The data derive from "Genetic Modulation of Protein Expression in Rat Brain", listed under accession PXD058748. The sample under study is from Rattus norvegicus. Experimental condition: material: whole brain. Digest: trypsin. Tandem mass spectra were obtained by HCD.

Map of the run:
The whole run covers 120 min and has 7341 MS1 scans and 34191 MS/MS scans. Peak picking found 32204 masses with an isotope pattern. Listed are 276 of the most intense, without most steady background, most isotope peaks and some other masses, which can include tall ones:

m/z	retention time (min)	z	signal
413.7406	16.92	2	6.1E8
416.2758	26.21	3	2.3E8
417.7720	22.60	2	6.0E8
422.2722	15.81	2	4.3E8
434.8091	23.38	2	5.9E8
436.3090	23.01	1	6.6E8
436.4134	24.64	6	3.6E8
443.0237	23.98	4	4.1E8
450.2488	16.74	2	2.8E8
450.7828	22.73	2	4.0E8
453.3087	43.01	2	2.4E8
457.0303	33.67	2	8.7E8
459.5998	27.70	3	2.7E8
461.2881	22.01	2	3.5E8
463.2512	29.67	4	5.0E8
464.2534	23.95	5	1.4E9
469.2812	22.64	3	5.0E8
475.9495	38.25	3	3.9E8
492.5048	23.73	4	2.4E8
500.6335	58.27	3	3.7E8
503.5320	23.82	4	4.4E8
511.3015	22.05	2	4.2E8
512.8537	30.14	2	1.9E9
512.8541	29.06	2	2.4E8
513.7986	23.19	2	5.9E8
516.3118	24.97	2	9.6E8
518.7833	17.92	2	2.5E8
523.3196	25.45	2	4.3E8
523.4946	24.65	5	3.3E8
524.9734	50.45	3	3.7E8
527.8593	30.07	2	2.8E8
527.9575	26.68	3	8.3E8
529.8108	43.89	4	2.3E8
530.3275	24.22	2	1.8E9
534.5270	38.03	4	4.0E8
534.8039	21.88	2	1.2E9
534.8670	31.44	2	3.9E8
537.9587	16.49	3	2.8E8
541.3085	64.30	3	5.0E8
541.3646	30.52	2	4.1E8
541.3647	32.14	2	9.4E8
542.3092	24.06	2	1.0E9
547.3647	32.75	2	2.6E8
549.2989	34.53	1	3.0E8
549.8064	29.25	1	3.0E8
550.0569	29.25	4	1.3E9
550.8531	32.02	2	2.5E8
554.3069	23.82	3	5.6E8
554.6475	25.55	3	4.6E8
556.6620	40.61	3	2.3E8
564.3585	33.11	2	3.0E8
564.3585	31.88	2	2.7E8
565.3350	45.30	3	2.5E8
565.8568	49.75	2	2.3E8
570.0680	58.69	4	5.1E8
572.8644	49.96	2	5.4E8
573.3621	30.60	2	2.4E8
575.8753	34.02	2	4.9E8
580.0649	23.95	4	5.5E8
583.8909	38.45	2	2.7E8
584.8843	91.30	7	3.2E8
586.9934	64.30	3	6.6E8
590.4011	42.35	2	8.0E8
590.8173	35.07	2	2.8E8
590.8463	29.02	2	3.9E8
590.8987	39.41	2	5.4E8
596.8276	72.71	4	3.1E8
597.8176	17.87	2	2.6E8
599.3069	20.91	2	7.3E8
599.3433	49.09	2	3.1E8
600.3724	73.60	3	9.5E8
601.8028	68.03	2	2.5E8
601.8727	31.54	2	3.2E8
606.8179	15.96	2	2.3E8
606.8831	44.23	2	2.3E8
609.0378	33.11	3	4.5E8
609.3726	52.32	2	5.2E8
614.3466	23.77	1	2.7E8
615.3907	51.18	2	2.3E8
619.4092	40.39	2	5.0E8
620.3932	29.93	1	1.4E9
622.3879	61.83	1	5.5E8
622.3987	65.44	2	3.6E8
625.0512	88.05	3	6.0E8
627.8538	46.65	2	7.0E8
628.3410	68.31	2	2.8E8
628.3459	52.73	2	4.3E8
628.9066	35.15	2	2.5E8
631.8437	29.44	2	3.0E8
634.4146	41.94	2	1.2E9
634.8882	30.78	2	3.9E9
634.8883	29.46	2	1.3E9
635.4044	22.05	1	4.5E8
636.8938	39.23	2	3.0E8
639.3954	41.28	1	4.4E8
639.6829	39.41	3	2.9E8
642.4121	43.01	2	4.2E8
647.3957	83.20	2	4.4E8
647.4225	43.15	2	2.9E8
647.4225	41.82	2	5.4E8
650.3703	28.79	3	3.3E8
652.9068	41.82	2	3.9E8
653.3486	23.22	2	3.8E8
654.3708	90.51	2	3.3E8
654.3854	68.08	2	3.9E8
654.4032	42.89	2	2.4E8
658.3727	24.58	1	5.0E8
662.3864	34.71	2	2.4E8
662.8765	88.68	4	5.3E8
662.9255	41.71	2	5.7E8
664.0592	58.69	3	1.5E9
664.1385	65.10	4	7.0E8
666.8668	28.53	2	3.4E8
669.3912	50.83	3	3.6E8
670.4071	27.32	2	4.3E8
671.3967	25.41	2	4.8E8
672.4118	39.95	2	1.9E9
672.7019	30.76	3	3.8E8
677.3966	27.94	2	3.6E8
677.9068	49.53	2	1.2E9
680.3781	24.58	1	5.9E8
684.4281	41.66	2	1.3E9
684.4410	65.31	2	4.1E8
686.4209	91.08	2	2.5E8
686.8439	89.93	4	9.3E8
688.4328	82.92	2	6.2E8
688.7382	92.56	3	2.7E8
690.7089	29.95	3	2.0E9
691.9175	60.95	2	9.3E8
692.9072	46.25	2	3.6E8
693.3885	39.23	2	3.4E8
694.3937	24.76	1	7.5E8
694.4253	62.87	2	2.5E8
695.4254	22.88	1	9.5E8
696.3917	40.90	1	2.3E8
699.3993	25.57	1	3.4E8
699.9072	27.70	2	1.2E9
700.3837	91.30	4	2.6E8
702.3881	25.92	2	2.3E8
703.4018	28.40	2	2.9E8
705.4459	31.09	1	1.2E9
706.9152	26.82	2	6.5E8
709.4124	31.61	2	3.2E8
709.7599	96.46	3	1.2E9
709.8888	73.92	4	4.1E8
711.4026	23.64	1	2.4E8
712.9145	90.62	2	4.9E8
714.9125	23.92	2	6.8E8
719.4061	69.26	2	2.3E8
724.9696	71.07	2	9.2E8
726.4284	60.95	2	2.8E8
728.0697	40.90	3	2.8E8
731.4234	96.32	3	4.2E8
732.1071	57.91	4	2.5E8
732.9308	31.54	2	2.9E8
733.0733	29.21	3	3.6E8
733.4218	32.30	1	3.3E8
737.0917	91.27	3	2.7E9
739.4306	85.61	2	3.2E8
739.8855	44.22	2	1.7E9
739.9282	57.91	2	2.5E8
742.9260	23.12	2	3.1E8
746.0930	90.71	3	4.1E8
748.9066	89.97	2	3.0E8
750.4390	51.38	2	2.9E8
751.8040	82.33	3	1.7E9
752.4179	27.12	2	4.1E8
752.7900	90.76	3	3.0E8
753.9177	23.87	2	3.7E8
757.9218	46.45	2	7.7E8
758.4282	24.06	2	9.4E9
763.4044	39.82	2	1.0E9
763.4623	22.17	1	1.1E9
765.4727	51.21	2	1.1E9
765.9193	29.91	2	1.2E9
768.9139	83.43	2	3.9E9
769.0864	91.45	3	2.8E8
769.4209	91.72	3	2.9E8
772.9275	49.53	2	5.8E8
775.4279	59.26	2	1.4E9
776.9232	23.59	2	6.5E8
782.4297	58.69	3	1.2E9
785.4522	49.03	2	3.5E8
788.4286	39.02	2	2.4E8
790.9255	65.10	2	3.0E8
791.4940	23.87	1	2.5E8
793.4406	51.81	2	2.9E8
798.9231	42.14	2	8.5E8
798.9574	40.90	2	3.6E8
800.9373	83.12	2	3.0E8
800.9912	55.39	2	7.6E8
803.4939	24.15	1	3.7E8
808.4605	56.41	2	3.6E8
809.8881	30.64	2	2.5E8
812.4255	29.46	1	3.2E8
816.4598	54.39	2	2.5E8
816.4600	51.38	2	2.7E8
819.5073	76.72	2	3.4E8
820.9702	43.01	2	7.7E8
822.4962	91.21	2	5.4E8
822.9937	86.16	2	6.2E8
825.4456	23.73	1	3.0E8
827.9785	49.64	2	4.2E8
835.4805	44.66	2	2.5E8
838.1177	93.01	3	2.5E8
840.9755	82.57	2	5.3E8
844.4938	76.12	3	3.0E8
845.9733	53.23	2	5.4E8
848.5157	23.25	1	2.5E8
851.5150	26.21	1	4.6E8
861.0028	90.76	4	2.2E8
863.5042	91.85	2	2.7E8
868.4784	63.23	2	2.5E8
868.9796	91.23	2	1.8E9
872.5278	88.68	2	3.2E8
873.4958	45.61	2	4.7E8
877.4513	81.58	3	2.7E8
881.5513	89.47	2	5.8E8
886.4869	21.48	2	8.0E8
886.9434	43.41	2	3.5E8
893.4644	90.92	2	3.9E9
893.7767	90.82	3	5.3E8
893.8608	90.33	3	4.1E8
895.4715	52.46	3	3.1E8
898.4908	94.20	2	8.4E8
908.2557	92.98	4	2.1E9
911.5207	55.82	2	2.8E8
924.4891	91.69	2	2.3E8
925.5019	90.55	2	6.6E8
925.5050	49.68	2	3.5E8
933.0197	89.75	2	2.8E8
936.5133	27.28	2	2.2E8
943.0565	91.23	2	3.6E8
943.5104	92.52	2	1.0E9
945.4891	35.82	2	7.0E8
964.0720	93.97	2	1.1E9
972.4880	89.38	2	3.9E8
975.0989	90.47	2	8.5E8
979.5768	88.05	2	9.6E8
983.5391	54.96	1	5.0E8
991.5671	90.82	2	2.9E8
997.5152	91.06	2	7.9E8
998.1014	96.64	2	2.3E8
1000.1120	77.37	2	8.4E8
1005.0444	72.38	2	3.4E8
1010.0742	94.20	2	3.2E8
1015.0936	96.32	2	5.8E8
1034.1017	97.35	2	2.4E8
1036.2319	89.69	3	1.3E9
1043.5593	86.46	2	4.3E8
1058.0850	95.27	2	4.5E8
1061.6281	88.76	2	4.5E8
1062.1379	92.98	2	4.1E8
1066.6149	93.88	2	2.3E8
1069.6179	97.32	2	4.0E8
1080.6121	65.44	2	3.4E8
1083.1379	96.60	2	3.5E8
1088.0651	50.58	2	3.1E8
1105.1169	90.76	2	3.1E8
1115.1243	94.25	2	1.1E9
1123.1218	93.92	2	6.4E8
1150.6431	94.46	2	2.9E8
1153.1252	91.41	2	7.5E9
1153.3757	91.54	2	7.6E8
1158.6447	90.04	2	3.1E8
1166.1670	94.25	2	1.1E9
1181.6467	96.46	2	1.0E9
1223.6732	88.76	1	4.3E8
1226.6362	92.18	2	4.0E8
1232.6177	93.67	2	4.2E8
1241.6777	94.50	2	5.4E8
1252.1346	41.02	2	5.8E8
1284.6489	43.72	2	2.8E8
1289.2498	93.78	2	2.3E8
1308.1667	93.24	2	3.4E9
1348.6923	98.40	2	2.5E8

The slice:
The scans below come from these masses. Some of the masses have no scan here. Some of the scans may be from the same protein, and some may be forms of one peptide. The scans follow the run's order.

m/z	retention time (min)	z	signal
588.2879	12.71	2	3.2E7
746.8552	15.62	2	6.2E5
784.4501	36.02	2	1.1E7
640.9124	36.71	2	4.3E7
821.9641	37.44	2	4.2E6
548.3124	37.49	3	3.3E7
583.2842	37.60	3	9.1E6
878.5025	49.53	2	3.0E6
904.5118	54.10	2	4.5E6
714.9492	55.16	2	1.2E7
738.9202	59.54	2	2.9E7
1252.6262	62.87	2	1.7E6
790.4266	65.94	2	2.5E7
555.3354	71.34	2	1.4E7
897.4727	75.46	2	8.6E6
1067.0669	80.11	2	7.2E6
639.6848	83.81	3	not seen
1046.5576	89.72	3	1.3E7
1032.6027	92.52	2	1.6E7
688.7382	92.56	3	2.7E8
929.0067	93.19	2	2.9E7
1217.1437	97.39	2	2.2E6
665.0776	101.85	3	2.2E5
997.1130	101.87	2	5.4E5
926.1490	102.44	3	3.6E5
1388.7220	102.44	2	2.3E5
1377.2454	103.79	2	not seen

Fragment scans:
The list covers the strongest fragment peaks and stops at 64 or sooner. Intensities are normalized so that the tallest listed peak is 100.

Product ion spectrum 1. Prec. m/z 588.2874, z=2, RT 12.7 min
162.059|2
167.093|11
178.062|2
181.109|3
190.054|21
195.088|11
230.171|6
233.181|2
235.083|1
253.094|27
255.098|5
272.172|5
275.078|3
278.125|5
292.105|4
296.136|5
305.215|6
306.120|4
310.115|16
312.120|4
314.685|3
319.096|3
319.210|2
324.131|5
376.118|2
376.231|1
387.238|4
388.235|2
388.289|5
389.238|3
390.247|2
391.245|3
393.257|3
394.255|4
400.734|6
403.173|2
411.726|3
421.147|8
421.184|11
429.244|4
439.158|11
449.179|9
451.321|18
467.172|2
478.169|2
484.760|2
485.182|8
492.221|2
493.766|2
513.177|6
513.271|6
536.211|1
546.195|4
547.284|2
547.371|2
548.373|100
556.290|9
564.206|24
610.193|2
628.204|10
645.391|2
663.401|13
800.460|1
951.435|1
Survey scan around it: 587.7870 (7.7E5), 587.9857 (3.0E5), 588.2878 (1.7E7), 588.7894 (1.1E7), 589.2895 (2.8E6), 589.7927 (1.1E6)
Plausible peptides:
  [+42.0106]-M[+15.9949]EGHDPK[+304.2071] (confidence 99%)
Protein: a variant or close relative of Heterogeneous nuclear ribonucleoprotein A3 (Hnrnpa3, Q6URK4)
Fragment annotation: 548.373 [y2] | 253.094 [internal-HD] | 564.206 [b5-CH4SO] | 190.054 [b1] | 451.321 [y1] | 310.115 [internal-GHD] | 663.401 [y3] | 167.093 [internal-GH-CO] | 439.158 [internal-EGHD] | 195.088 [internal-GH] | 628.204 [b5] | 556.290 [p-CH4SO(2+)] | 449.179 [b4-CH4SO] | 485.182 [a4] | 400.734 [y4(2+)] | 513.177 [b4] | 305.215 [cleaved tag] | 324.131 [internal-EGH] | 255.098 [b2-CH4SO] | 429.244 [y5(2+)] | 306.120 [internal-EGH-H2O] | 312.120 [b3-CH4SO] | 319.096 [b2] | 376.118 [b3] | 484.760 [y6-H2O(2+)] | 493.766 [y6(2+)] | 610.193 [b5-H2O] | 645.391 [y3-H2O] | 162.059 [a1] | 800.460 [y4]

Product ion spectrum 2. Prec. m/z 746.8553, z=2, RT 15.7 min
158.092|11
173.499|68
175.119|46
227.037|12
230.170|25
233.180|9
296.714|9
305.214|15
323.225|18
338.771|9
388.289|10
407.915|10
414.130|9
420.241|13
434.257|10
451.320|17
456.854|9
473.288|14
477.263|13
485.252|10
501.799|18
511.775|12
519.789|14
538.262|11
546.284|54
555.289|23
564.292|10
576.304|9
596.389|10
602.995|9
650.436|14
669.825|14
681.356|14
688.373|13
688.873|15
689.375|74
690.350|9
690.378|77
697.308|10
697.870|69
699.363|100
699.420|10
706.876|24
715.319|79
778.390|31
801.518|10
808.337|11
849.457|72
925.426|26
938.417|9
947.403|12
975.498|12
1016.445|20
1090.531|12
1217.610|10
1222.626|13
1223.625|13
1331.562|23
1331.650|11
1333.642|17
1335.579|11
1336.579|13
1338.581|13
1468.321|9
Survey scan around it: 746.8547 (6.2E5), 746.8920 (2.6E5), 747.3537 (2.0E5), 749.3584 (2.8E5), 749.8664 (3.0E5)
Plausible peptides:
  [+304.2071]-GDSVDC[+57.0215]PPEGR (confidence 98%)
Protein: CACN subunit beta associated regulatory protein (Cbarp, F1MAS1)
Fragment annotation: 715.319 [y6] | 546.284 [b3-H2O] | 175.119 [y1] | 778.390 [b5] | 555.289 [y5] | 1016.445 [y9] | 305.214 [cleaved tag] | 477.263 [b2] | 538.262 [y5-NH3] | 158.092 [y1-NH3] | 564.292 [b3] | 697.308 [y6-H2O] | 938.417 [b6]

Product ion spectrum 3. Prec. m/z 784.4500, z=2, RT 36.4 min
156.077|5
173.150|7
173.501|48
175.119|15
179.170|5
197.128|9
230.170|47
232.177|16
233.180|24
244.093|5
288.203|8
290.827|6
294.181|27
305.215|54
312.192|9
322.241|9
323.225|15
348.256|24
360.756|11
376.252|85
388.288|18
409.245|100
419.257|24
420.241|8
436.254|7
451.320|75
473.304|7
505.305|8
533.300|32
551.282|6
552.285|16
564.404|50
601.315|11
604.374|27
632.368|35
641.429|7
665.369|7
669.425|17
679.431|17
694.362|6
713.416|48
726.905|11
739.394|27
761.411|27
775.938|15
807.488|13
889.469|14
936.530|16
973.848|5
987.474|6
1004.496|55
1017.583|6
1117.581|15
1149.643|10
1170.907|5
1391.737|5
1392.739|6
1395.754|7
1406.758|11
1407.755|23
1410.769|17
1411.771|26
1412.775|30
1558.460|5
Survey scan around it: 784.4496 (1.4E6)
Plausible peptides:
  [+304.2071]-NNVEQDLK[+304.2071] (confidence 99%)
Protein: Epidermal growth factor receptor substrate 15 (Eps15, A7BFV9)
Fragment annotation: 451.320 [y1] | 1004.496 [b6] | 305.215 [cleaved tag] | 564.404 [y2] | 632.368 [b3] | 533.300 [b2] | 604.374 [a3] | 761.411 [b4] | 419.257 [b1] | 679.431 [y3] | 936.530 [y5] | 1117.581 [b7] | 775.938 [p-NH3(2+)] | 889.469 [b5] | 807.488 [y4] | 1149.643 [y7] | 505.305 [a2] | 1017.583 [y6-H2O] | 987.474 [b6-NH3]

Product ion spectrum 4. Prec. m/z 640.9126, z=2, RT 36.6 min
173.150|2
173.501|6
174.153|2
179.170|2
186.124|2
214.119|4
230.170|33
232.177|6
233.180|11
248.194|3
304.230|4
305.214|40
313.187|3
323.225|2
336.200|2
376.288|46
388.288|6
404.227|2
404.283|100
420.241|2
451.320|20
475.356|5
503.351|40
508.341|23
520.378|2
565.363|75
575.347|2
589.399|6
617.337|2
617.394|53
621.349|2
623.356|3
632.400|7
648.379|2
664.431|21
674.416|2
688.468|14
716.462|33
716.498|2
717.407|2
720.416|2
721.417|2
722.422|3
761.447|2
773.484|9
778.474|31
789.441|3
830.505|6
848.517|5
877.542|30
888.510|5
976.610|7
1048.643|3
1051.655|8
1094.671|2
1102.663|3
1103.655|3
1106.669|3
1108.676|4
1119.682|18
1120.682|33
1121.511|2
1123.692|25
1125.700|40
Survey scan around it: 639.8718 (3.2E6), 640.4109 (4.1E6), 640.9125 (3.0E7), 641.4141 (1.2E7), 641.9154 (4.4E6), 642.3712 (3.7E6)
Plausible peptides:
  [+304.2071]-VVNVGGK[+304.2071] (confidence 99%)
Protein: Ras-related protein Rab-4B (Rab4b, P51146)
Fragment annotation: 404.283 [b1] | 565.363 [y3] | 617.394 [b3] | 376.288 [a1] | 503.351 [b2] | 305.214 [cleaved tag] | 716.462 [b4] | 778.474 [y5] | 877.542 [y6] | 508.341 [y2] | 664.431 [y4] | 451.320 [y1] | 688.468 [a4] | 773.484 [b5] | 632.400 [p-NH3(2+)] | 830.505 [b6] | 589.399 [a3] | 475.356 [a2] | 214.119 [internal-VN] | 313.187 [internal-VNV] | 761.447 [y5-NH3] | 186.124 [internal-VN-CO]

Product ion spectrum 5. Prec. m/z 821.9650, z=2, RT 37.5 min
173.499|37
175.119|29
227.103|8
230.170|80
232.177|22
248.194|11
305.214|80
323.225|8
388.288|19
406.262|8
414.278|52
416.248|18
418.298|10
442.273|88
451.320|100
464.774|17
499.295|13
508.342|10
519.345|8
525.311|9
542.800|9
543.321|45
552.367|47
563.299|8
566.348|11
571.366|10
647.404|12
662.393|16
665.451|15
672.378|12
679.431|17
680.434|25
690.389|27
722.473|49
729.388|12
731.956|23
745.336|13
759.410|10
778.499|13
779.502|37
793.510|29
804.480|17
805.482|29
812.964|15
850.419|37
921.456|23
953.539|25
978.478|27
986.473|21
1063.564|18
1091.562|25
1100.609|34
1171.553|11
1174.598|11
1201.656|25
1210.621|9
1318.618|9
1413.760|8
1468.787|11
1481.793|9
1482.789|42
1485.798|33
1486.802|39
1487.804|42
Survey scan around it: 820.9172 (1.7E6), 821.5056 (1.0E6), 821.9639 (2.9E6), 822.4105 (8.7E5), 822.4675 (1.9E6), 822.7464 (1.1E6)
Plausible peptides:
  [+304.2071]-HTFC[+57.0215]AGLTK[+304.2071] (confidence 99%)
Protein: Haptoglobin (Hp, P06866)
Fragment annotation: 451.320 [y1] | 442.273 [b1] | 305.214 [cleaved tag] | 414.278 [a1] | 722.473 [y4] | 552.367 [y2] | 543.321 [b2] | 850.419 [b4] | 1100.609 [y7] | 793.510 [y5] | 978.478 [b6] | 690.389 [b3] | 1091.562 [b7] | 953.539 [y6] | 1201.656 [y8] | 921.456 [b5] | 1063.564 [a7] | 662.393 [a3] | 665.451 [y3] | 812.964 [p-H2O(2+)] | 672.378 [b3-H2O] | 1174.598 [b8-H2O] | 525.311 [b2-H2O]

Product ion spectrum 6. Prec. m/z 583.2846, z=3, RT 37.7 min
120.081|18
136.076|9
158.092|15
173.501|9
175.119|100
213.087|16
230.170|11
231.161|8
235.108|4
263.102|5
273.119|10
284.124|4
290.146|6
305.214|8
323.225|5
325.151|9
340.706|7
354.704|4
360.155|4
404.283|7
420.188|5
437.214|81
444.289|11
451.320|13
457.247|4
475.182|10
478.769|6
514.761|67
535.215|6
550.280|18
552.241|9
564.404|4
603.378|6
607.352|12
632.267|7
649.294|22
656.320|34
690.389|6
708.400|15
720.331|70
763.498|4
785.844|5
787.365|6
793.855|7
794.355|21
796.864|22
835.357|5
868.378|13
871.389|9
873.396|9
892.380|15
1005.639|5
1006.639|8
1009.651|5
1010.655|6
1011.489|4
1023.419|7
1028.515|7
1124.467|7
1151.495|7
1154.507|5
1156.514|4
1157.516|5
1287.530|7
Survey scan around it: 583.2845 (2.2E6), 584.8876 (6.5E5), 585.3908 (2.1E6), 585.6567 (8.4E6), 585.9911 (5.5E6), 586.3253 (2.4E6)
Plausible peptides:
  [+304.2071]-RYTMGDAPDFDR (confidence 99%)
Protein: Glutathione S-transferase Mu 7 (Gstm7, P08009)
Fragment annotation: 175.119 [y1] | 437.214 [y3] | 720.331 [y6] | 514.761 [b6(2+)] | 656.320 [b9(2+)] | 649.294 [y5] | 550.280 [b7(2+)] | 120.081 [Imm-F] | 213.087 [internal-PD] | 158.092 [y1-NH3] | 708.400 [b3-NH3] | 892.380 [y8] | 607.352 [b2-NH3] | 273.119 [y2-NH3] | 475.182 [internal-PDFD] | 136.076 [Imm-Y] | 325.151 [y5(2+)] | 552.241 [y4] | 231.161 [b1(2+)] | 305.214 [cleaved tag] | 1124.467 [y10] | 1023.419 [y9] | 1028.515 [b6] | 1287.530 [y11] | 632.267 [y5-NH3] | 535.215 [y4-NH3] | 290.146 [y2] | 787.365 [b11(2+)] | 420.188 [y3-NH3] | 835.357 [y7] | 263.102 [internal-DF] | 235.108 [internal-DF-CO] | 360.155 [internal-PDF] | 1011.489 [b6-NH3] | 354.704 [b3-NH3(2+)] | 284.124 [internal-DAP] | 457.247 [b5(2+)]

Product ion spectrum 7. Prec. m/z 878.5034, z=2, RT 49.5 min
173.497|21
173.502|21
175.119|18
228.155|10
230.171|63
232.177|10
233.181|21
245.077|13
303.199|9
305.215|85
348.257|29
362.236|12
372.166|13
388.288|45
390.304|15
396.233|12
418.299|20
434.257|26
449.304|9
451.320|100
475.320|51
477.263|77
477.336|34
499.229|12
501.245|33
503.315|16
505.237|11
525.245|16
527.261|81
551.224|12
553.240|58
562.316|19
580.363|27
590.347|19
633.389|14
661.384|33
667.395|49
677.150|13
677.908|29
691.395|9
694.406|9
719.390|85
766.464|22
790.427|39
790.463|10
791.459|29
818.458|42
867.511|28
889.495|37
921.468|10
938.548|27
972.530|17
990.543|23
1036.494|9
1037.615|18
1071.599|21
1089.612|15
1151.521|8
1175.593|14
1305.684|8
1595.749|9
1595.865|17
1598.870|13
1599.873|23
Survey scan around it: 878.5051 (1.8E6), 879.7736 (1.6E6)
Plausible peptides:
  [+304.2071]-GDLEVATVSEK[+304.2071] (confidence 99%)
Protein: Restin (Reed-Steinberg cell-expressed intermediate filament-associated protein), isoform CRA_b (Rsn, A6J139)
Fragment annotation: 451.320 [y1] | 719.390 [b4] | 305.215 [cleaved tag] | 477.263 [b2] | 667.395 [y3] | 818.458 [b5] | 889.495 [b6] | 867.511 [y5] | 938.548 [y6] | 580.363 [y2] | 434.257 [y5(2+)] | 990.543 [b7] | 766.464 [y4] | 1071.599 [b8-H2O] | 590.347 [b3] | 1037.615 [y7] | 972.530 [b7-H2O] | 1089.612 [b8] | 362.236 [b1] | 790.463 [a5] | 691.395 [a4] | 1305.684 [b10]

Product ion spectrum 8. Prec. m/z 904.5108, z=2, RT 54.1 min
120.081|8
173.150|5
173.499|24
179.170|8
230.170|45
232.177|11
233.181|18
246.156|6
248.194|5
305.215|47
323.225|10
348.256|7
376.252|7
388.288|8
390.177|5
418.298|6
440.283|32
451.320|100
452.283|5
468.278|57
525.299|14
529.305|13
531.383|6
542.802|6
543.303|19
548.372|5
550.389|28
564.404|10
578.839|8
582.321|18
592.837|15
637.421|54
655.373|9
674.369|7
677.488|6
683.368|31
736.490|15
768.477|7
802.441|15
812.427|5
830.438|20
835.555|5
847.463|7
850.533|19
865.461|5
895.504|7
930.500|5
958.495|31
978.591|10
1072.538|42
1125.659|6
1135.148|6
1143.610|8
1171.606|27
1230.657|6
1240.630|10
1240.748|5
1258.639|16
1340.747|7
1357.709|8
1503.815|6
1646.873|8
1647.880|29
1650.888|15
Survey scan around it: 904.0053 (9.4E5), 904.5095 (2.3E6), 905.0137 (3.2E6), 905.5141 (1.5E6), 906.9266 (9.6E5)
Plausible peptides:
  [+304.2071]-YGGTFQNVSVK[+304.2071] (confidence 99%)
Protein: AP-2 complex subunit alpha-2 (Ap2a2, P18484)
Fragment annotation: 451.320 [y1] | 468.278 [b1] | 637.421 [y3] | 305.215 [cleaved tag] | 1072.538 [b7] | 440.283 [a1] | 683.368 [b4] | 958.495 [b6] | 550.389 [y2] | 1171.606 [b8] | 830.438 [b5] | 850.533 [y5] | 582.321 [b3] | 1258.639 [b9] | 736.490 [y4] | 802.441 [a5] | 525.299 [b2] | 978.591 [y6] | 1240.630 [b9-H2O] | 655.373 [a4] | 1143.610 [a8] | 120.081 [Imm-F] | 1357.709 [b10] | 1340.747 [y10] | 895.504 [p-H2O(2+)] | 1125.659 [y7] | 930.500 [a6] | 390.177 [internal-FQN] | 812.427 [b5-H2O]

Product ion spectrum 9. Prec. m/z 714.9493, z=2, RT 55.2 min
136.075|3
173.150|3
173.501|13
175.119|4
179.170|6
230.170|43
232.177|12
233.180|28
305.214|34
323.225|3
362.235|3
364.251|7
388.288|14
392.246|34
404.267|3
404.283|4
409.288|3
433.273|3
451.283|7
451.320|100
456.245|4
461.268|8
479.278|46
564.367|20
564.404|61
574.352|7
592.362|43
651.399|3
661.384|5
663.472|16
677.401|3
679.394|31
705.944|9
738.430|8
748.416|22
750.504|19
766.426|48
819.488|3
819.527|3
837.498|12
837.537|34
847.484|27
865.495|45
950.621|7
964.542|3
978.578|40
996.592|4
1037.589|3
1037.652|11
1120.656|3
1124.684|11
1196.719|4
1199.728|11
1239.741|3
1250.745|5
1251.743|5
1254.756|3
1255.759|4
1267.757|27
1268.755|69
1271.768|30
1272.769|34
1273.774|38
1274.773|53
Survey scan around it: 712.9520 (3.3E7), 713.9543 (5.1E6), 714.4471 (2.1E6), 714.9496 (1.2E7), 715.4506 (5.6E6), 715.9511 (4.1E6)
Plausible peptides:
  [+304.2071]-SSISSVLK[+304.2071] (confidence 99%)
Protein: FMR1 autosomal homolog 2 (Fxr2, A0A8J8YNR6)
Fragment annotation: 451.320 [y1] | 564.404 [y2] | 766.426 [b5] | 479.278 [b2] | 865.495 [b6] | 592.362 [b3] | 978.578 [b7] | 392.246 [b1] | 837.537 [y5] | 305.214 [cleaved tag] | 679.394 [b4] | 847.484 [b6-H2O] | 748.416 [b5-H2O] | 564.367 [a3] | 750.504 [y4] | 663.472 [y3] | 837.498 [a6] | 1037.652 [y7] | 705.944 [p-H2O(2+)] | 461.268 [b2-H2O] | 738.430 [a5] | 364.251 [a1] | 574.352 [b3-H2O] | 950.621 [y6] | 451.283 [a2] | 661.384 [b4-H2O] | 819.527 [y5-H2O] | 651.399 [a4]

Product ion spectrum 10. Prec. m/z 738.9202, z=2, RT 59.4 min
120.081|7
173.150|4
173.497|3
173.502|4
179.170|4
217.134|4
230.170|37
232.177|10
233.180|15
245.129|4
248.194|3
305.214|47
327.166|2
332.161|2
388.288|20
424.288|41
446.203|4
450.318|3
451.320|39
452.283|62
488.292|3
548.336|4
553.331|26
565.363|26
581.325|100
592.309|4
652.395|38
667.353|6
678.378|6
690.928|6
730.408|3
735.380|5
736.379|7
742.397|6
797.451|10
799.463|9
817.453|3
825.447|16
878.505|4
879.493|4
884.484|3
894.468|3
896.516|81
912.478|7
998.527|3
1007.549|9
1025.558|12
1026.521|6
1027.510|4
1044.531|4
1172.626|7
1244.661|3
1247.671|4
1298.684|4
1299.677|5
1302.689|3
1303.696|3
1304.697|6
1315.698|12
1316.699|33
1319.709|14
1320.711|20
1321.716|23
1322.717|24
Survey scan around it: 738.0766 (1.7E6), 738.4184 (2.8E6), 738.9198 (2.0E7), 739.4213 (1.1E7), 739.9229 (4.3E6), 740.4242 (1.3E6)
Plausible peptides:
  [+304.2071]-FEPFSNK[+304.2071] (confidence 99%)
Protein: Calreticulin (Calr, P18418)
Fragment annotation: 581.325 [b2] | 896.516 [y5] | 452.283 [b1] | 305.214 [cleaved tag] | 424.288 [a1] | 451.320 [y1] | 652.395 [y3] | 553.331 [a2] | 565.363 [y2] | 825.447 [b4] | 1025.558 [y6] | 797.451 [a4] | 1007.549 [y6-H2O] | 799.463 [y4] | 120.081 [Imm-F] | 912.478 [b5] | 1026.521 [b6] | 678.378 [b3] | 245.129 [internal-PF] | 548.336 [y2-NH3] | 878.505 [y5-H2O] | 446.203 [internal-PFSN] | 879.493 [y5-NH3] | 217.134 [internal-PF-CO] | 884.484 [a5] | 894.468 [b5-H2O] | 998.527 [a6] | 730.408 [p-NH3(2+)] | 332.161 [internal-PFS]

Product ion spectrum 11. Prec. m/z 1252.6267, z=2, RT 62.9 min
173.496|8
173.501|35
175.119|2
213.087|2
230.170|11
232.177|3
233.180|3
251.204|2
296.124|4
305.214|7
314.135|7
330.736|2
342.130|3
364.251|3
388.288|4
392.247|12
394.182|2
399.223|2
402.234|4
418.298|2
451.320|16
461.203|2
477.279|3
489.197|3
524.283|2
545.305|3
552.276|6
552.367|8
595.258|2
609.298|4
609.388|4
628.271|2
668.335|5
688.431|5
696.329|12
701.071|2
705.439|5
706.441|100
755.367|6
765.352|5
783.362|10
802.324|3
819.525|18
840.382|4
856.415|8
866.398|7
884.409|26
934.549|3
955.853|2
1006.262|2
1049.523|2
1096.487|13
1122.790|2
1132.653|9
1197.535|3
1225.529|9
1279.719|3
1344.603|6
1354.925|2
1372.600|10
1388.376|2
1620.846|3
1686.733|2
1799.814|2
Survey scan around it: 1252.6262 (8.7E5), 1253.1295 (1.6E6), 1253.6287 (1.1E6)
Plausible peptides:
  [+304.2071]-SC[+57.0215]GSSTPDEFPTDIPGTK[+304.2071] (confidence 99%)
Protein: Eukaryotic translation initiation factor 2 subunit 3, X-linked (Eif2s3, P81795)
Fragment annotation: 706.441 [y4] | 884.409 [b6] | 819.525 [y5] | 451.320 [y1] | 1096.487 [b8] | 392.247 [b1] | 696.329 [b4] | 1372.600 [b10] | 783.362 [b5] | 1132.653 [y8] | 1225.529 [b9] | 856.415 [a6] | 552.367 [y2] | 314.135 [internal-TPD] | 866.398 [b6-H2O] | 305.214 [cleaved tag] | 755.367 [a5] | 552.276 [b2] | 1344.603 [a10] | 688.431 [y4-H2O] | 668.335 [a4] | 765.352 [b5-H2O] | 609.298 [b3] | 609.388 [y3] | 296.124 [internal-TPD-H2O] | 934.549 [y6] | 1279.719 [y9] | 364.251 [a1] | 342.130 [internal-PDE] | 1197.535 [a9] | 489.197 [internal-PDEF] | 1620.846 [y12] | 461.203 [internal-FPTD] | 524.283 [a2] | 213.087 [internal-PD]

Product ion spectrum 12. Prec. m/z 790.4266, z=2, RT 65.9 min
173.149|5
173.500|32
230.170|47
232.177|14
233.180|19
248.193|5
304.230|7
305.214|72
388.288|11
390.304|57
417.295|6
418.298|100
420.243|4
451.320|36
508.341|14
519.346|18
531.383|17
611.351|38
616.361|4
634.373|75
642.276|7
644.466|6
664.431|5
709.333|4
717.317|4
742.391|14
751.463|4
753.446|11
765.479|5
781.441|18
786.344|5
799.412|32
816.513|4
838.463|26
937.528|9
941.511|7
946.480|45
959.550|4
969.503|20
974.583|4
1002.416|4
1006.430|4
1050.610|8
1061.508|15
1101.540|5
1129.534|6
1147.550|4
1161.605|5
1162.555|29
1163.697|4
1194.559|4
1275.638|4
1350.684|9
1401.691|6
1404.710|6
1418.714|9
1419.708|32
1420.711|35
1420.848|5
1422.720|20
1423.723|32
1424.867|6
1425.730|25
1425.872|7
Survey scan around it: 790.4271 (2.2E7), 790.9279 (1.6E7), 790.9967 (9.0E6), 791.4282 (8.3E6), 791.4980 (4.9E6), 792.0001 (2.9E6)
Plausible peptides:
  [+304.2071]-ITDFGMC[+57.0215]K[+304.2071] (confidence 99%)
Protein: Protein kinase C gamma type (Prkcg, P63319)
Fragment annotation: 418.298 [b1] | 634.373 [b3] | 305.214 [cleaved tag] | 390.304 [a1] | 946.480 [y5] | 611.351 [y2] | 451.320 [y1] | 799.412 [y4] | 1162.555 [y7] | 838.463 [b5] | 969.503 [b6] | 781.441 [b4] | 519.346 [b2] | 1061.508 [y6] | 742.391 [y3] | 753.446 [a4] | 941.511 [a6] | 1129.534 [b7] | 1101.540 [a7] | 616.361 [b3-H2O]

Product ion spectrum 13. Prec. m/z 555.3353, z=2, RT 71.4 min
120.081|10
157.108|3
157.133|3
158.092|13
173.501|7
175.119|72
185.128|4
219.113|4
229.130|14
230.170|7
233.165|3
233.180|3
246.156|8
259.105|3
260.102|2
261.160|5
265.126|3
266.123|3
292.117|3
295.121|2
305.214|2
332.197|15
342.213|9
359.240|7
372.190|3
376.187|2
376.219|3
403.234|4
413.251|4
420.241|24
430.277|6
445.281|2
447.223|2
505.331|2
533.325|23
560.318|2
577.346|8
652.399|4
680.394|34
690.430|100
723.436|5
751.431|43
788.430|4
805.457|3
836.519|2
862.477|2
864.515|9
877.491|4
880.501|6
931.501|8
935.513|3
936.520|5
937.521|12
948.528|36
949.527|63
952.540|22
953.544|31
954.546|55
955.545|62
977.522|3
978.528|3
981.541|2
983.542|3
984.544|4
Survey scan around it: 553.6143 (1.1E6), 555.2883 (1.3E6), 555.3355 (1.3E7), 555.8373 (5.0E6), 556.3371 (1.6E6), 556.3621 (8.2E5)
Plausible peptides:
  [+304.2071]-DLFALAR (confidence 99%)
Protein: AFG3 like matrix AAA peptidase subunit 2 (Afg3l2, F1LN92)
Fragment annotation: 690.430 [y6] | 175.119 [y1] | 751.431 [b4] | 680.394 [b3] | 420.241 [b1] | 533.325 [b2] | 332.197 [internal-LFA] | 229.130 [y2-NH3] | 158.092 [y1-NH3] | 120.081 [Imm-F] | 864.515 [b5] | 342.213 [y3-NH3] | 246.156 [y2] | 577.346 [y5] | 359.240 [y3] | 430.277 [y4] | 261.160 [internal-LF] | 723.436 [a4] | 185.128 [internal-AL] | 219.113 [internal-FA] | 652.399 [a3] | 403.234 [internal-FALA] | 413.251 [y4-NH3] | 157.108 [y1-H2O] | 157.133 [internal-AL-CO] | 233.165 [internal-LF-CO] | 305.214 [cleaved tag] | 836.519 [a5] | 445.281 [internal-LFAL] | 560.318 [y5-NH3] | 505.331 [a2]

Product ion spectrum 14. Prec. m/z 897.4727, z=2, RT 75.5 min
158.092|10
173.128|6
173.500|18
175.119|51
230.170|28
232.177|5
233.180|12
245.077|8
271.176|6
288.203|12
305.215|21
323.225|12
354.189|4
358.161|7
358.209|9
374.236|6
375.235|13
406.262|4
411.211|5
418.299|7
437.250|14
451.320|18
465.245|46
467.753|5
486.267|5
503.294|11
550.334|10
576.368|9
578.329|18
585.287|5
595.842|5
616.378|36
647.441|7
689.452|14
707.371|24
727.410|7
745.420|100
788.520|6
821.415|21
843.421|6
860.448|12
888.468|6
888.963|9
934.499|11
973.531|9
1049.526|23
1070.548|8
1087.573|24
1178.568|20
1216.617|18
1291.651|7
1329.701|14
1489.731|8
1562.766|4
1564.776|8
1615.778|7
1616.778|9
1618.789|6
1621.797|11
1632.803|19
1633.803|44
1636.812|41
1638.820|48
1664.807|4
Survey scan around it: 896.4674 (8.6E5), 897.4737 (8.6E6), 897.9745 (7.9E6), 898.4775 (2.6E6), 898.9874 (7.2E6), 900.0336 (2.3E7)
Plausible peptides:
  [+304.2071]-C[+57.0215]IENLDELQSLR (confidence 99%)
Protein: Protein phosphatase 1 regulatory subunit 7 (Ppp1r7, Q5HZV9)
Fragment annotation: 745.420 [y6] | 175.119 [y1] | 465.245 [b1] | 616.378 [y5] | 1087.573 [y9] | 707.371 [b3] | 1049.526 [b6] | 305.215 [cleaved tag] | 821.415 [b4] | 1178.568 [b7] | 578.329 [b2] | 1216.617 [y10] | 1329.701 [y11] | 437.250 [a1] | 375.235 [y3] | 860.448 [y7] | 288.203 [y2] | 934.499 [b5] | 503.294 [y4] | 550.334 [a2] | 158.092 [y1-NH3] | 358.209 [y3-NH3] | 888.963 [p-NH3(2+)] | 973.531 [y8] | 245.077 [internal-DE] | 1070.548 [y9-NH3] | 727.410 [y6-H2O] | 358.161 [internal-LDE] | 1291.651 [b8] | 271.176 [y2-NH3] | 888.468 [p-H2O(2+)] | 843.421 [y7-NH3] | 486.267 [y4-NH3]

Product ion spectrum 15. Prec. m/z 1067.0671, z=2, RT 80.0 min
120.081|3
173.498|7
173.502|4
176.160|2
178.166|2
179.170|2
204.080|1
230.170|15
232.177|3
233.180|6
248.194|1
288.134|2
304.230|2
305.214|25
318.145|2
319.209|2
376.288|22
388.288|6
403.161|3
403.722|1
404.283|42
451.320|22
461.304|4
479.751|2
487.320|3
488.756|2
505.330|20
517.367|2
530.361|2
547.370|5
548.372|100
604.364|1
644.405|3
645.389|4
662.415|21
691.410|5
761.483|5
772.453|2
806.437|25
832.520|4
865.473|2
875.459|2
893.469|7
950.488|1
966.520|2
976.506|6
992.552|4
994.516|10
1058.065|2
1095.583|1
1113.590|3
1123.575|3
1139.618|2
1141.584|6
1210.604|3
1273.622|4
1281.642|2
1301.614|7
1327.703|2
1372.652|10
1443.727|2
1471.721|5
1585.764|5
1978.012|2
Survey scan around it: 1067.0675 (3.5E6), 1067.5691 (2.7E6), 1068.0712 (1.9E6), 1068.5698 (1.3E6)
Plausible peptides:
  [+304.2071]-VTWDSTFC[+57.0215]AVNPK[+304.2071] (confidence 99%)
Protein: Coronin-1B (Coro1b, O89046)
Fragment annotation: 548.372 [y2] | 404.283 [b1] | 305.214 [cleaved tag] | 806.437 [b4] | 376.288 [a1] | 451.320 [y1] | 662.415 [y3] | 505.330 [b2] | 994.516 [b6] | 1372.652 [b9] | 893.469 [b5] | 1301.614 [b8] | 1141.584 [b7] | 976.506 [b6-H2O] | 1585.764 [b11] | 691.410 [b3] | 1471.721 [b10] | 761.483 [y4] | 1273.622 [a8] | 645.389 [y3-NH3] | 992.552 [y6] | 832.520 [y5] | 644.405 [y3-H2O] | 1123.575 [b7-H2O] | 120.081 [Imm-F] | 1113.590 [a7] | 403.161 [internal-TWD] | 487.320 [b2-H2O] | 966.520 [a6] | 530.361 [y2-H2O] | 288.134 [internal-TW] | 1327.703 [y9] | 865.473 [a5] | 875.459 [b5-H2O] | 1443.727 [a10] | 1139.618 [y7] | 1058.065 [p-H2O(2+)]

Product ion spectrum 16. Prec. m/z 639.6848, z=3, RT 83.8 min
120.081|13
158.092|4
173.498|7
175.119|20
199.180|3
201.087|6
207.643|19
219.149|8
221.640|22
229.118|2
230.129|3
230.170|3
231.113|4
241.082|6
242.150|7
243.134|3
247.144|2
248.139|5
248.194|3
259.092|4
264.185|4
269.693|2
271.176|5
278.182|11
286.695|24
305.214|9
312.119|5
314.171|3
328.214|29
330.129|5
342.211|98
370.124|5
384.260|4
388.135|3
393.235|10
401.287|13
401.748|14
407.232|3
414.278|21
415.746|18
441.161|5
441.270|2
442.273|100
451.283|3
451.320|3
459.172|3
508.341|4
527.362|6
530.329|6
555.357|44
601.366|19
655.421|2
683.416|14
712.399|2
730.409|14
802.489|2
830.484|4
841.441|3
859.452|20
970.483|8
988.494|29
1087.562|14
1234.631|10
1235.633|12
Plausible peptides:
  [+304.2071]-HLQFVEEEAELLR (confidence 99%)
Protein: Microtubule crosslinking factor 1 (Mtcl1, A0A8I6AVZ7)
Fragment annotation: 442.273 [b1] | 342.211 [b3(2+)] | 555.357 [b2] | 988.494 [y8] | 221.640 [b1(2+)] | 414.278 [a1] | 175.119 [y1] | 859.452 [y7] | 601.366 [y5] | 415.746 [b4(2+)] | 1087.562 [y9] | 683.416 [b3] | 730.409 [y6] | 401.287 [y3] | 120.081 [Imm-F] | 1235.633 [y10 isotope] | 278.182 [b2(2+)] | 1234.631 [y10] | 305.214 [cleaved tag] | 970.483 [y8-H2O] | 219.149 [internal-FV-CO] | 242.150 [internal-LQ] | 201.087 [internal-EA] | 241.082 [internal-EE-H2O] | 527.362 [a2] | 530.329 [y4] | 271.176 [y2-NH3] | 330.129 [internal-EEA] | 370.124 [internal-EEE-H2O] | 312.119 [internal-EEA-H2O] | 259.092 [internal-EE] | 158.092 [y1-NH3] | 384.260 [y3-NH3] | 830.484 [b4] | 841.441 [y7-H2O] | 407.232 [b4-NH3(2+)] | 459.172 [internal-EEEA] | 243.134 [internal-EL] | 388.135 [internal-EEE] | 314.171 [internal-AEL] | 229.118 [internal-VE] | 802.489 [a4] | 247.144 [internal-FV] | 712.399 [y6-H2O] | 655.421 [a3]

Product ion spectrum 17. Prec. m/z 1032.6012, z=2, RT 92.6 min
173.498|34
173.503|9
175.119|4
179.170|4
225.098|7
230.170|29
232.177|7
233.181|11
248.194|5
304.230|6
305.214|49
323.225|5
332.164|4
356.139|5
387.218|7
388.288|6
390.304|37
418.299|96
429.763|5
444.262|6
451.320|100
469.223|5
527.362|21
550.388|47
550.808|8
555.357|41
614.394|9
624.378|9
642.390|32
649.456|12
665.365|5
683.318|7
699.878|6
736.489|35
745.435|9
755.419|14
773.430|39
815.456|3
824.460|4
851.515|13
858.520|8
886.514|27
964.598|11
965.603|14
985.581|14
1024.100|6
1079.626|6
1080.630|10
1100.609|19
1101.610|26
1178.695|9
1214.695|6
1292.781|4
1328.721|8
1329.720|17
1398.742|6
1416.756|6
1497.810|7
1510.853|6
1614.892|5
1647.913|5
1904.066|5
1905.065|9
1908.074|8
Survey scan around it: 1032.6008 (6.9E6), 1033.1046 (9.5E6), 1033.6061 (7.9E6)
Plausible peptides:
  [+304.2071]-LHSMIVDLDSVVK[+304.2071] (confidence 99%)
Protein: MICOS complex subunit MIC60 (Immt, A0A8I6A9C1)
Fragment annotation: 451.320 [y1] | 418.299 [b1] | 305.214 [cleaved tag] | 550.388 [y2] | 555.357 [b2] | 773.430 [b4] | 390.304 [a1] | 736.489 [y4] | 642.390 [b3] | 886.514 [b5] | 1101.610 [b7 isotope] | 527.362 [a2] | 1100.609 [b7] | 985.581 [b6] | 851.515 [y5] | 649.456 [y3] | 964.598 [y6] | 745.435 [a4] | 624.378 [b3-H2O] | 1178.695 [y8] | 614.394 [a3] | 550.808 [b7(2+)] | 1328.721 [b9] | 858.520 [a5] | 225.098 [internal-HS] | 1079.626 [y7] | 1024.100 [p-NH3(2+)] | 469.223 [internal-HSMI] | 356.139 [internal-HSM] | 332.164 [internal-SMI]

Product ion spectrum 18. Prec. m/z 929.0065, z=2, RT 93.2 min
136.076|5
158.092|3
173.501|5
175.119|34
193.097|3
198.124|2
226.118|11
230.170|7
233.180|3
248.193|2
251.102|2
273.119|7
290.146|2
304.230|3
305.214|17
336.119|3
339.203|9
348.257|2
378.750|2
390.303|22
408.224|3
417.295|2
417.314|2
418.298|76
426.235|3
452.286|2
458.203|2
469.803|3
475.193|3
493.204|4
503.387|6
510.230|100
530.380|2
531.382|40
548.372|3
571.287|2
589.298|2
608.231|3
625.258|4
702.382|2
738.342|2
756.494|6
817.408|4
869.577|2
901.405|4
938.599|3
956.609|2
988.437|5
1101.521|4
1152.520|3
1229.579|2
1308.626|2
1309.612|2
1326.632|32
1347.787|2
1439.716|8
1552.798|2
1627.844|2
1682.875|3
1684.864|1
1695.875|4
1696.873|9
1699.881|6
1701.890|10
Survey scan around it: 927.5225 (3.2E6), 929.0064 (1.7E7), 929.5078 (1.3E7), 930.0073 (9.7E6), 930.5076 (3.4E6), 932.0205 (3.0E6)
Plausible peptides:
  [+304.2071]-LLPQLSYLDGYDR (confidence 99%)
Protein: Acidic leucine-rich nuclear phosphoprotein 32 family member B (Anp32b, Q9EST6)
Fragment annotation: 510.230 [y4] | 418.298 [b1] | 531.382 [b2] | 175.119 [y1] | 1326.632 [y11] | 390.303 [a1] | 305.214 [cleaved tag] | 226.118 [internal-PQ] | 339.203 [internal-LPQ] | 1439.716 [y12] | 273.119 [y2-NH3] | 756.494 [b4] | 503.387 [a2] | 136.076 [Imm-Y] | 988.437 [y8] | 1101.521 [y9] | 625.258 [y5] | 901.405 [y7] | 493.204 [y4-NH3] | 158.092 [y1-NH3] | 608.231 [y5-NH3] | 426.235 [internal-PQLS] | 938.599 [b6-H2O] | 336.119 [internal-DGY] | 1309.612 [y11-NH3] | 738.342 [y6] | 290.146 [y2] | 956.609 [b6] | 1229.579 [y10] | 869.577 [b5] | 1308.626 [y11-H2O] | 702.382 [internal-PQLSYL] | 589.298 [internal-PQLSY] | 452.286 [internal-LPQL] | 251.102 [internal-SY] | 1347.787 [b9] | 198.124 [internal-PQ-CO]

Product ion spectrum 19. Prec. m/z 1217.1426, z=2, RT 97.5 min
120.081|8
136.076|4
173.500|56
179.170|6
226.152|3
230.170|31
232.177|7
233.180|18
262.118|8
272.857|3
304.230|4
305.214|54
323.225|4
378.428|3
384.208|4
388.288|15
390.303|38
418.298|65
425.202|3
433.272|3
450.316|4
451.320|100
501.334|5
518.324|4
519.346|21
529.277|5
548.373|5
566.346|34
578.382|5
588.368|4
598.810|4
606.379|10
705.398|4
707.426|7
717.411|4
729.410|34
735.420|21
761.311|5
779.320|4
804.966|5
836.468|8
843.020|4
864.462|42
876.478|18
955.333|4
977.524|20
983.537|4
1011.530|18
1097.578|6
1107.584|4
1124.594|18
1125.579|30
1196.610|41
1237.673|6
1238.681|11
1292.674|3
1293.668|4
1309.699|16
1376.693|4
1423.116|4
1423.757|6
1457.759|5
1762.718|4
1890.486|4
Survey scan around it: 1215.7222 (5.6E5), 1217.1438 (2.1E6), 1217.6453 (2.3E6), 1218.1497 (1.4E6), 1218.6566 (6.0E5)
Plausible peptides:
  [+304.2071]-LTSEEFNAIFTFYDK[+304.2071] (confidence 99%)
Protein: Calretinin (Calb2, P47728)
Fragment annotation: 451.320 [y1] | 418.298 [b1] | 305.214 [cleaved tag] | 864.462 [b5] | 1196.610 [b8] | 390.303 [a1] | 566.346 [y2] | 729.410 [y3] | 1125.579 [b7] | 519.346 [b2] | 735.420 [b4] | 977.524 [y5] | 1124.594 [y6] | 876.478 [y4] | 1011.530 [b6] | 1309.699 [b9] | 606.379 [b3] | 262.118 [internal-FN] | 836.468 [a5] | 120.081 [Imm-F] | 707.426 [a4] | 1097.578 [a7] | 1237.673 [y7] | 578.382 [a3] | 501.334 [b2-H2O] | 588.368 [b3-H2O] | 983.537 [a6] | 1293.668 [b9-NH3 isotope] | 717.411 [b4-H2O] | 136.076 [Imm-Y] | 1292.674 [b9-NH3]

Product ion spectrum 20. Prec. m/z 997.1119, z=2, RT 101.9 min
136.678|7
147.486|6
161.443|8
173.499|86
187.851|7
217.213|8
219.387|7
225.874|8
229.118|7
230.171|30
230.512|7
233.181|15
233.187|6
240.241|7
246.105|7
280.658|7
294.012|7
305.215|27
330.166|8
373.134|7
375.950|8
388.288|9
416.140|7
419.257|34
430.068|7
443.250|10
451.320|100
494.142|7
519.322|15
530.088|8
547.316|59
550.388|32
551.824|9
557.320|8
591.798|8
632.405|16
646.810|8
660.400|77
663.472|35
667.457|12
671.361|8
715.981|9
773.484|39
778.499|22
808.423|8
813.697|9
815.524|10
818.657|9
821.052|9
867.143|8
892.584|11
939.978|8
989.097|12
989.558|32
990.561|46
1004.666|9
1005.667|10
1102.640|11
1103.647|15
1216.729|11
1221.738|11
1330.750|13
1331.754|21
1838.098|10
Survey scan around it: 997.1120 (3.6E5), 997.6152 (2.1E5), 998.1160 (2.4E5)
Plausible peptides:
  [+304.2071]-NQLITDIIDIVK[+304.2071] (confidence 99%)
Protein: Phosphatidylinositol transfer protein, membrane-associated 2 (Pitpnm2, A0A8I6AUE0)
Fragment annotation: 451.320 [y1] | 660.400 [b3] | 547.316 [b2] | 773.484 [b4] | 663.472 [y3] | 419.257 [b1] | 989.558 [b6] | 550.388 [y2] | 305.215 [cleaved tag] | 778.499 [y4] | 632.405 [a3] | 1103.647 [b7 isotope] | 519.322 [a2] | 1330.750 [b9] | 1102.640 [b7] | 1005.667 [y6 isotope] | 443.250 [internal-LITD] | 1004.666 [y6] | 330.166 [internal-ITD] | 229.118 [internal-DI]

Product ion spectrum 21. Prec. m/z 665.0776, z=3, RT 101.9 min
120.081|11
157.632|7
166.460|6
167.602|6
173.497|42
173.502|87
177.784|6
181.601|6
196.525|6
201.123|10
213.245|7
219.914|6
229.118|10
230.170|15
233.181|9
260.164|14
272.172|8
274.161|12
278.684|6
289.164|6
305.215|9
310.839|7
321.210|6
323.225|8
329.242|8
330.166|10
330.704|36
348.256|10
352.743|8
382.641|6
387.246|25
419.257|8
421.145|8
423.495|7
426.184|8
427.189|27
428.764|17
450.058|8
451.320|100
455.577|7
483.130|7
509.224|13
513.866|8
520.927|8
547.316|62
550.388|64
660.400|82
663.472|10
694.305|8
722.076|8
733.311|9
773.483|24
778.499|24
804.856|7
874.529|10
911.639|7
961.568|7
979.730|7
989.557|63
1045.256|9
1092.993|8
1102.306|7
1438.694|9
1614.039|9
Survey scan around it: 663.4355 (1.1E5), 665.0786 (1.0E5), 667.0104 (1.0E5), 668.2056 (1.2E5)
Same neutral mass as scan 20, at another charge and at about the same time. Recurring here: scan 20's b2, b3, b4, b6, y1, y2, y3 and y4.
Plausible peptides:
  [+304.2071]-NQLITDIIDIVK[+304.2071] (confidence 99%)
Protein: Phosphatidylinositol transfer protein, membrane-associated 2 (Pitpnm2, A0A8I6AUE0)
Fragment annotation: 451.320 [y1] | 660.400 [b3] | 550.388 [y2] | 989.557 [b6] | 547.316 [b2] | 778.499 [y4] | 773.483 [b4] | 874.529 [b5] | 663.472 [y3] | 201.123 [internal-DI-CO] | 330.166 [internal-ITD] | 229.118 [internal-DI] | 305.215 [cleaved tag] | 419.257 [b1] | 961.568 [a6]

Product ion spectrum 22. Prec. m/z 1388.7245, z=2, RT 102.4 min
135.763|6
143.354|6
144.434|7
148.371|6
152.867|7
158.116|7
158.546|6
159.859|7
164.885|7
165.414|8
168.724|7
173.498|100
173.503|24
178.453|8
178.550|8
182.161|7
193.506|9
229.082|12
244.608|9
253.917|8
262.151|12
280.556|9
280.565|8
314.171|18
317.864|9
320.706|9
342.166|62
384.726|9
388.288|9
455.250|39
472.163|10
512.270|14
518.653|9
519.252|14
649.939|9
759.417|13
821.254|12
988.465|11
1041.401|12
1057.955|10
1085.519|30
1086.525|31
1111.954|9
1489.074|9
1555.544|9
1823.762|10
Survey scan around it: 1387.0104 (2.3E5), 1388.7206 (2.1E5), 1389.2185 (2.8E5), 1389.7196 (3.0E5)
Plausible peptides:
  [+42.0106]-ADLLGSILSSMEK[+304.2071]PPSLGDQESR (confidence 90%)
Protein: Sperm-associated antigen 7 (Spag7, A6HG90)
Fragment annotation: 342.166 [b3] | 455.250 [b4] | 1086.525 [y10 isotope] | 1085.519 [y10] | 314.171 [a3] | 512.270 [b5] | 519.252 [y4] | 759.417 [y11(2+)] | 262.151 [y2] | 229.082 [b2] | 988.465 [y9]

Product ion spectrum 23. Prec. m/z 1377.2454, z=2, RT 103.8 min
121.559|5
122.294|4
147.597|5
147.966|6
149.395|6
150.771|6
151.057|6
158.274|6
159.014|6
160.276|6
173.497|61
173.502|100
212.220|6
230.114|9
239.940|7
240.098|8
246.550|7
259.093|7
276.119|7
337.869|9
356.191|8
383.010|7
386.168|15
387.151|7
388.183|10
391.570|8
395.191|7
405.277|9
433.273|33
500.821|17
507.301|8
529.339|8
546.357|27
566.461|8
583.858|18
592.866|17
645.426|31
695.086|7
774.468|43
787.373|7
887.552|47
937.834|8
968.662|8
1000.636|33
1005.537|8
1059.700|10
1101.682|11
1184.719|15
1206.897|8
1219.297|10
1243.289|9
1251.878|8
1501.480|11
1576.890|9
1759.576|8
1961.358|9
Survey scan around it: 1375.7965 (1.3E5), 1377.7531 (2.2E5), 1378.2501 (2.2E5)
Plausible peptides:
  [+304.2071]-QIVEILTTYASAVGIGTTQVQQE (confidence 90%)
Protein: MICOS complex subunit MIC60 (Immt, A0A8I6A9C1)
Fragment annotation: 887.552 [b5] | 774.468 [b4] | 433.273 [b1] | 1000.636 [b6] | 645.426 [b3] | 546.357 [b2] | 1184.719 [b8-H2O] | 386.168 [y3-H2O] | 1101.682 [b7] | 388.183 [internal-GTTQ] | 1576.890 [b12-H2O] | 405.277 [a1] | 230.114 [internal-ASA] | 356.191 [internal-QVQ] | 387.151 [y3-NH3] | 276.119 [y2] | 259.093 [y2-NH3]

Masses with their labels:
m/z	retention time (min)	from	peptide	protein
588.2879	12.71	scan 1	[+42.0106]-M[+15.9949]EGHDPK[+304.2071]	a variant or close relative of Hnrnpa3
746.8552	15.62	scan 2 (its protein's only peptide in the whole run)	[+304.2071]-GDSVDC[+57.0215]PPEGR	Cbarp (rests on one peptide)
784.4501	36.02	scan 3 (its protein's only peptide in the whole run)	[+304.2071]-NNVEQDLK[+304.2071]	Eps15 (rests on one peptide)
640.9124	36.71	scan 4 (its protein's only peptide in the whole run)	[+304.2071]-VVNVGGK[+304.2071]	Rab4b (rests on one peptide)
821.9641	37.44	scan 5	[+304.2071]-HTFC[+57.0215]AGLTK[+304.2071]	Hp
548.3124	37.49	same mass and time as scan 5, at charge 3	[+304.2071]-HTFC[+57.0215]AGLTK[+304.2071]	Hp
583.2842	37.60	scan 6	[+304.2071]-RYTMGDAPDFDR	Gstm7
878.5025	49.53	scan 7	[+304.2071]-GDLEVATVSEK[+304.2071]	Rsn
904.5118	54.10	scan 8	[+304.2071]-YGGTFQNVSVK[+304.2071]	Ap2a2
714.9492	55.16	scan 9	[+304.2071]-SSISSVLK[+304.2071]	Fxr2
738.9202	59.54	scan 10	[+304.2071]-FEPFSNK[+304.2071]	Calr
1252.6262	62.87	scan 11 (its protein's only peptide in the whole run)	[+304.2071]-SC[+57.0215]GSSTPDEFPTDIPGTK[+304.2071]	Eif2s3 (rests on one peptide)
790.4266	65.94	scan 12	[+304.2071]-ITDFGMC[+57.0215]K[+304.2071]	Prkcg
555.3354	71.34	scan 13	[+304.2071]-DLFALAR	Afg3l2
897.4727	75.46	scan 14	[+304.2071]-C[+57.0215]IENLDELQSLR	Ppp1r7
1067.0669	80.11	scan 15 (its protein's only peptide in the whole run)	[+304.2071]-VTWDSTFC[+57.0215]AVNPK[+304.2071]	Coro1b (rests on one peptide)
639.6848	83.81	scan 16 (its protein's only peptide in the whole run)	[+304.2071]-HLQFVEEEAELLR	Mtcl1 (rests on one peptide)
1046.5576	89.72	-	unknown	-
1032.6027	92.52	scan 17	[+304.2071]-LHSMIVDLDSVVK[+304.2071]	Immt
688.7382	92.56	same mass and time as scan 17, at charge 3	[+304.2071]-LHSMIVDLDSVVK[+304.2071]	Immt
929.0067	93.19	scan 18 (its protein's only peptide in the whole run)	[+304.2071]-LLPQLSYLDGYDR	Anp32b (rests on one peptide)
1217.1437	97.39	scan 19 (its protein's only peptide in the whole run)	[+304.2071]-LTSEEFNAIFTFYDK[+304.2071]	Calb2 (rests on one peptide)
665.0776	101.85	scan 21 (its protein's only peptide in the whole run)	[+304.2071]-NQLITDIIDIVK[+304.2071]	Pitpnm2 (rests on one peptide)
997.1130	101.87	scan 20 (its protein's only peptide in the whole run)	[+304.2071]-NQLITDIIDIVK[+304.2071]	Pitpnm2 (rests on one peptide)
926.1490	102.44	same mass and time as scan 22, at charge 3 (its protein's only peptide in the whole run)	[+42.0106]-ADLLGSILSSMEK[+304.2071]PPSLGDQESR	Spag7 (rests on one peptide)
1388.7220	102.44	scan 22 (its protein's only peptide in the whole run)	[+42.0106]-ADLLGSILSSMEK[+304.2071]PPSLGDQESR	Spag7 (rests on one peptide)
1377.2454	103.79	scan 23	[+304.2071]-QIVEILTTYASAVGIGTTQVQQE	Immt

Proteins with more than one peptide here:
- Scans 17 and 23: 2 peptides of MICOS complex subunit MIC60 (Immt, A0A8I6A9C1). These scans cover residues 315-327 and 737-759 of its 793 residues.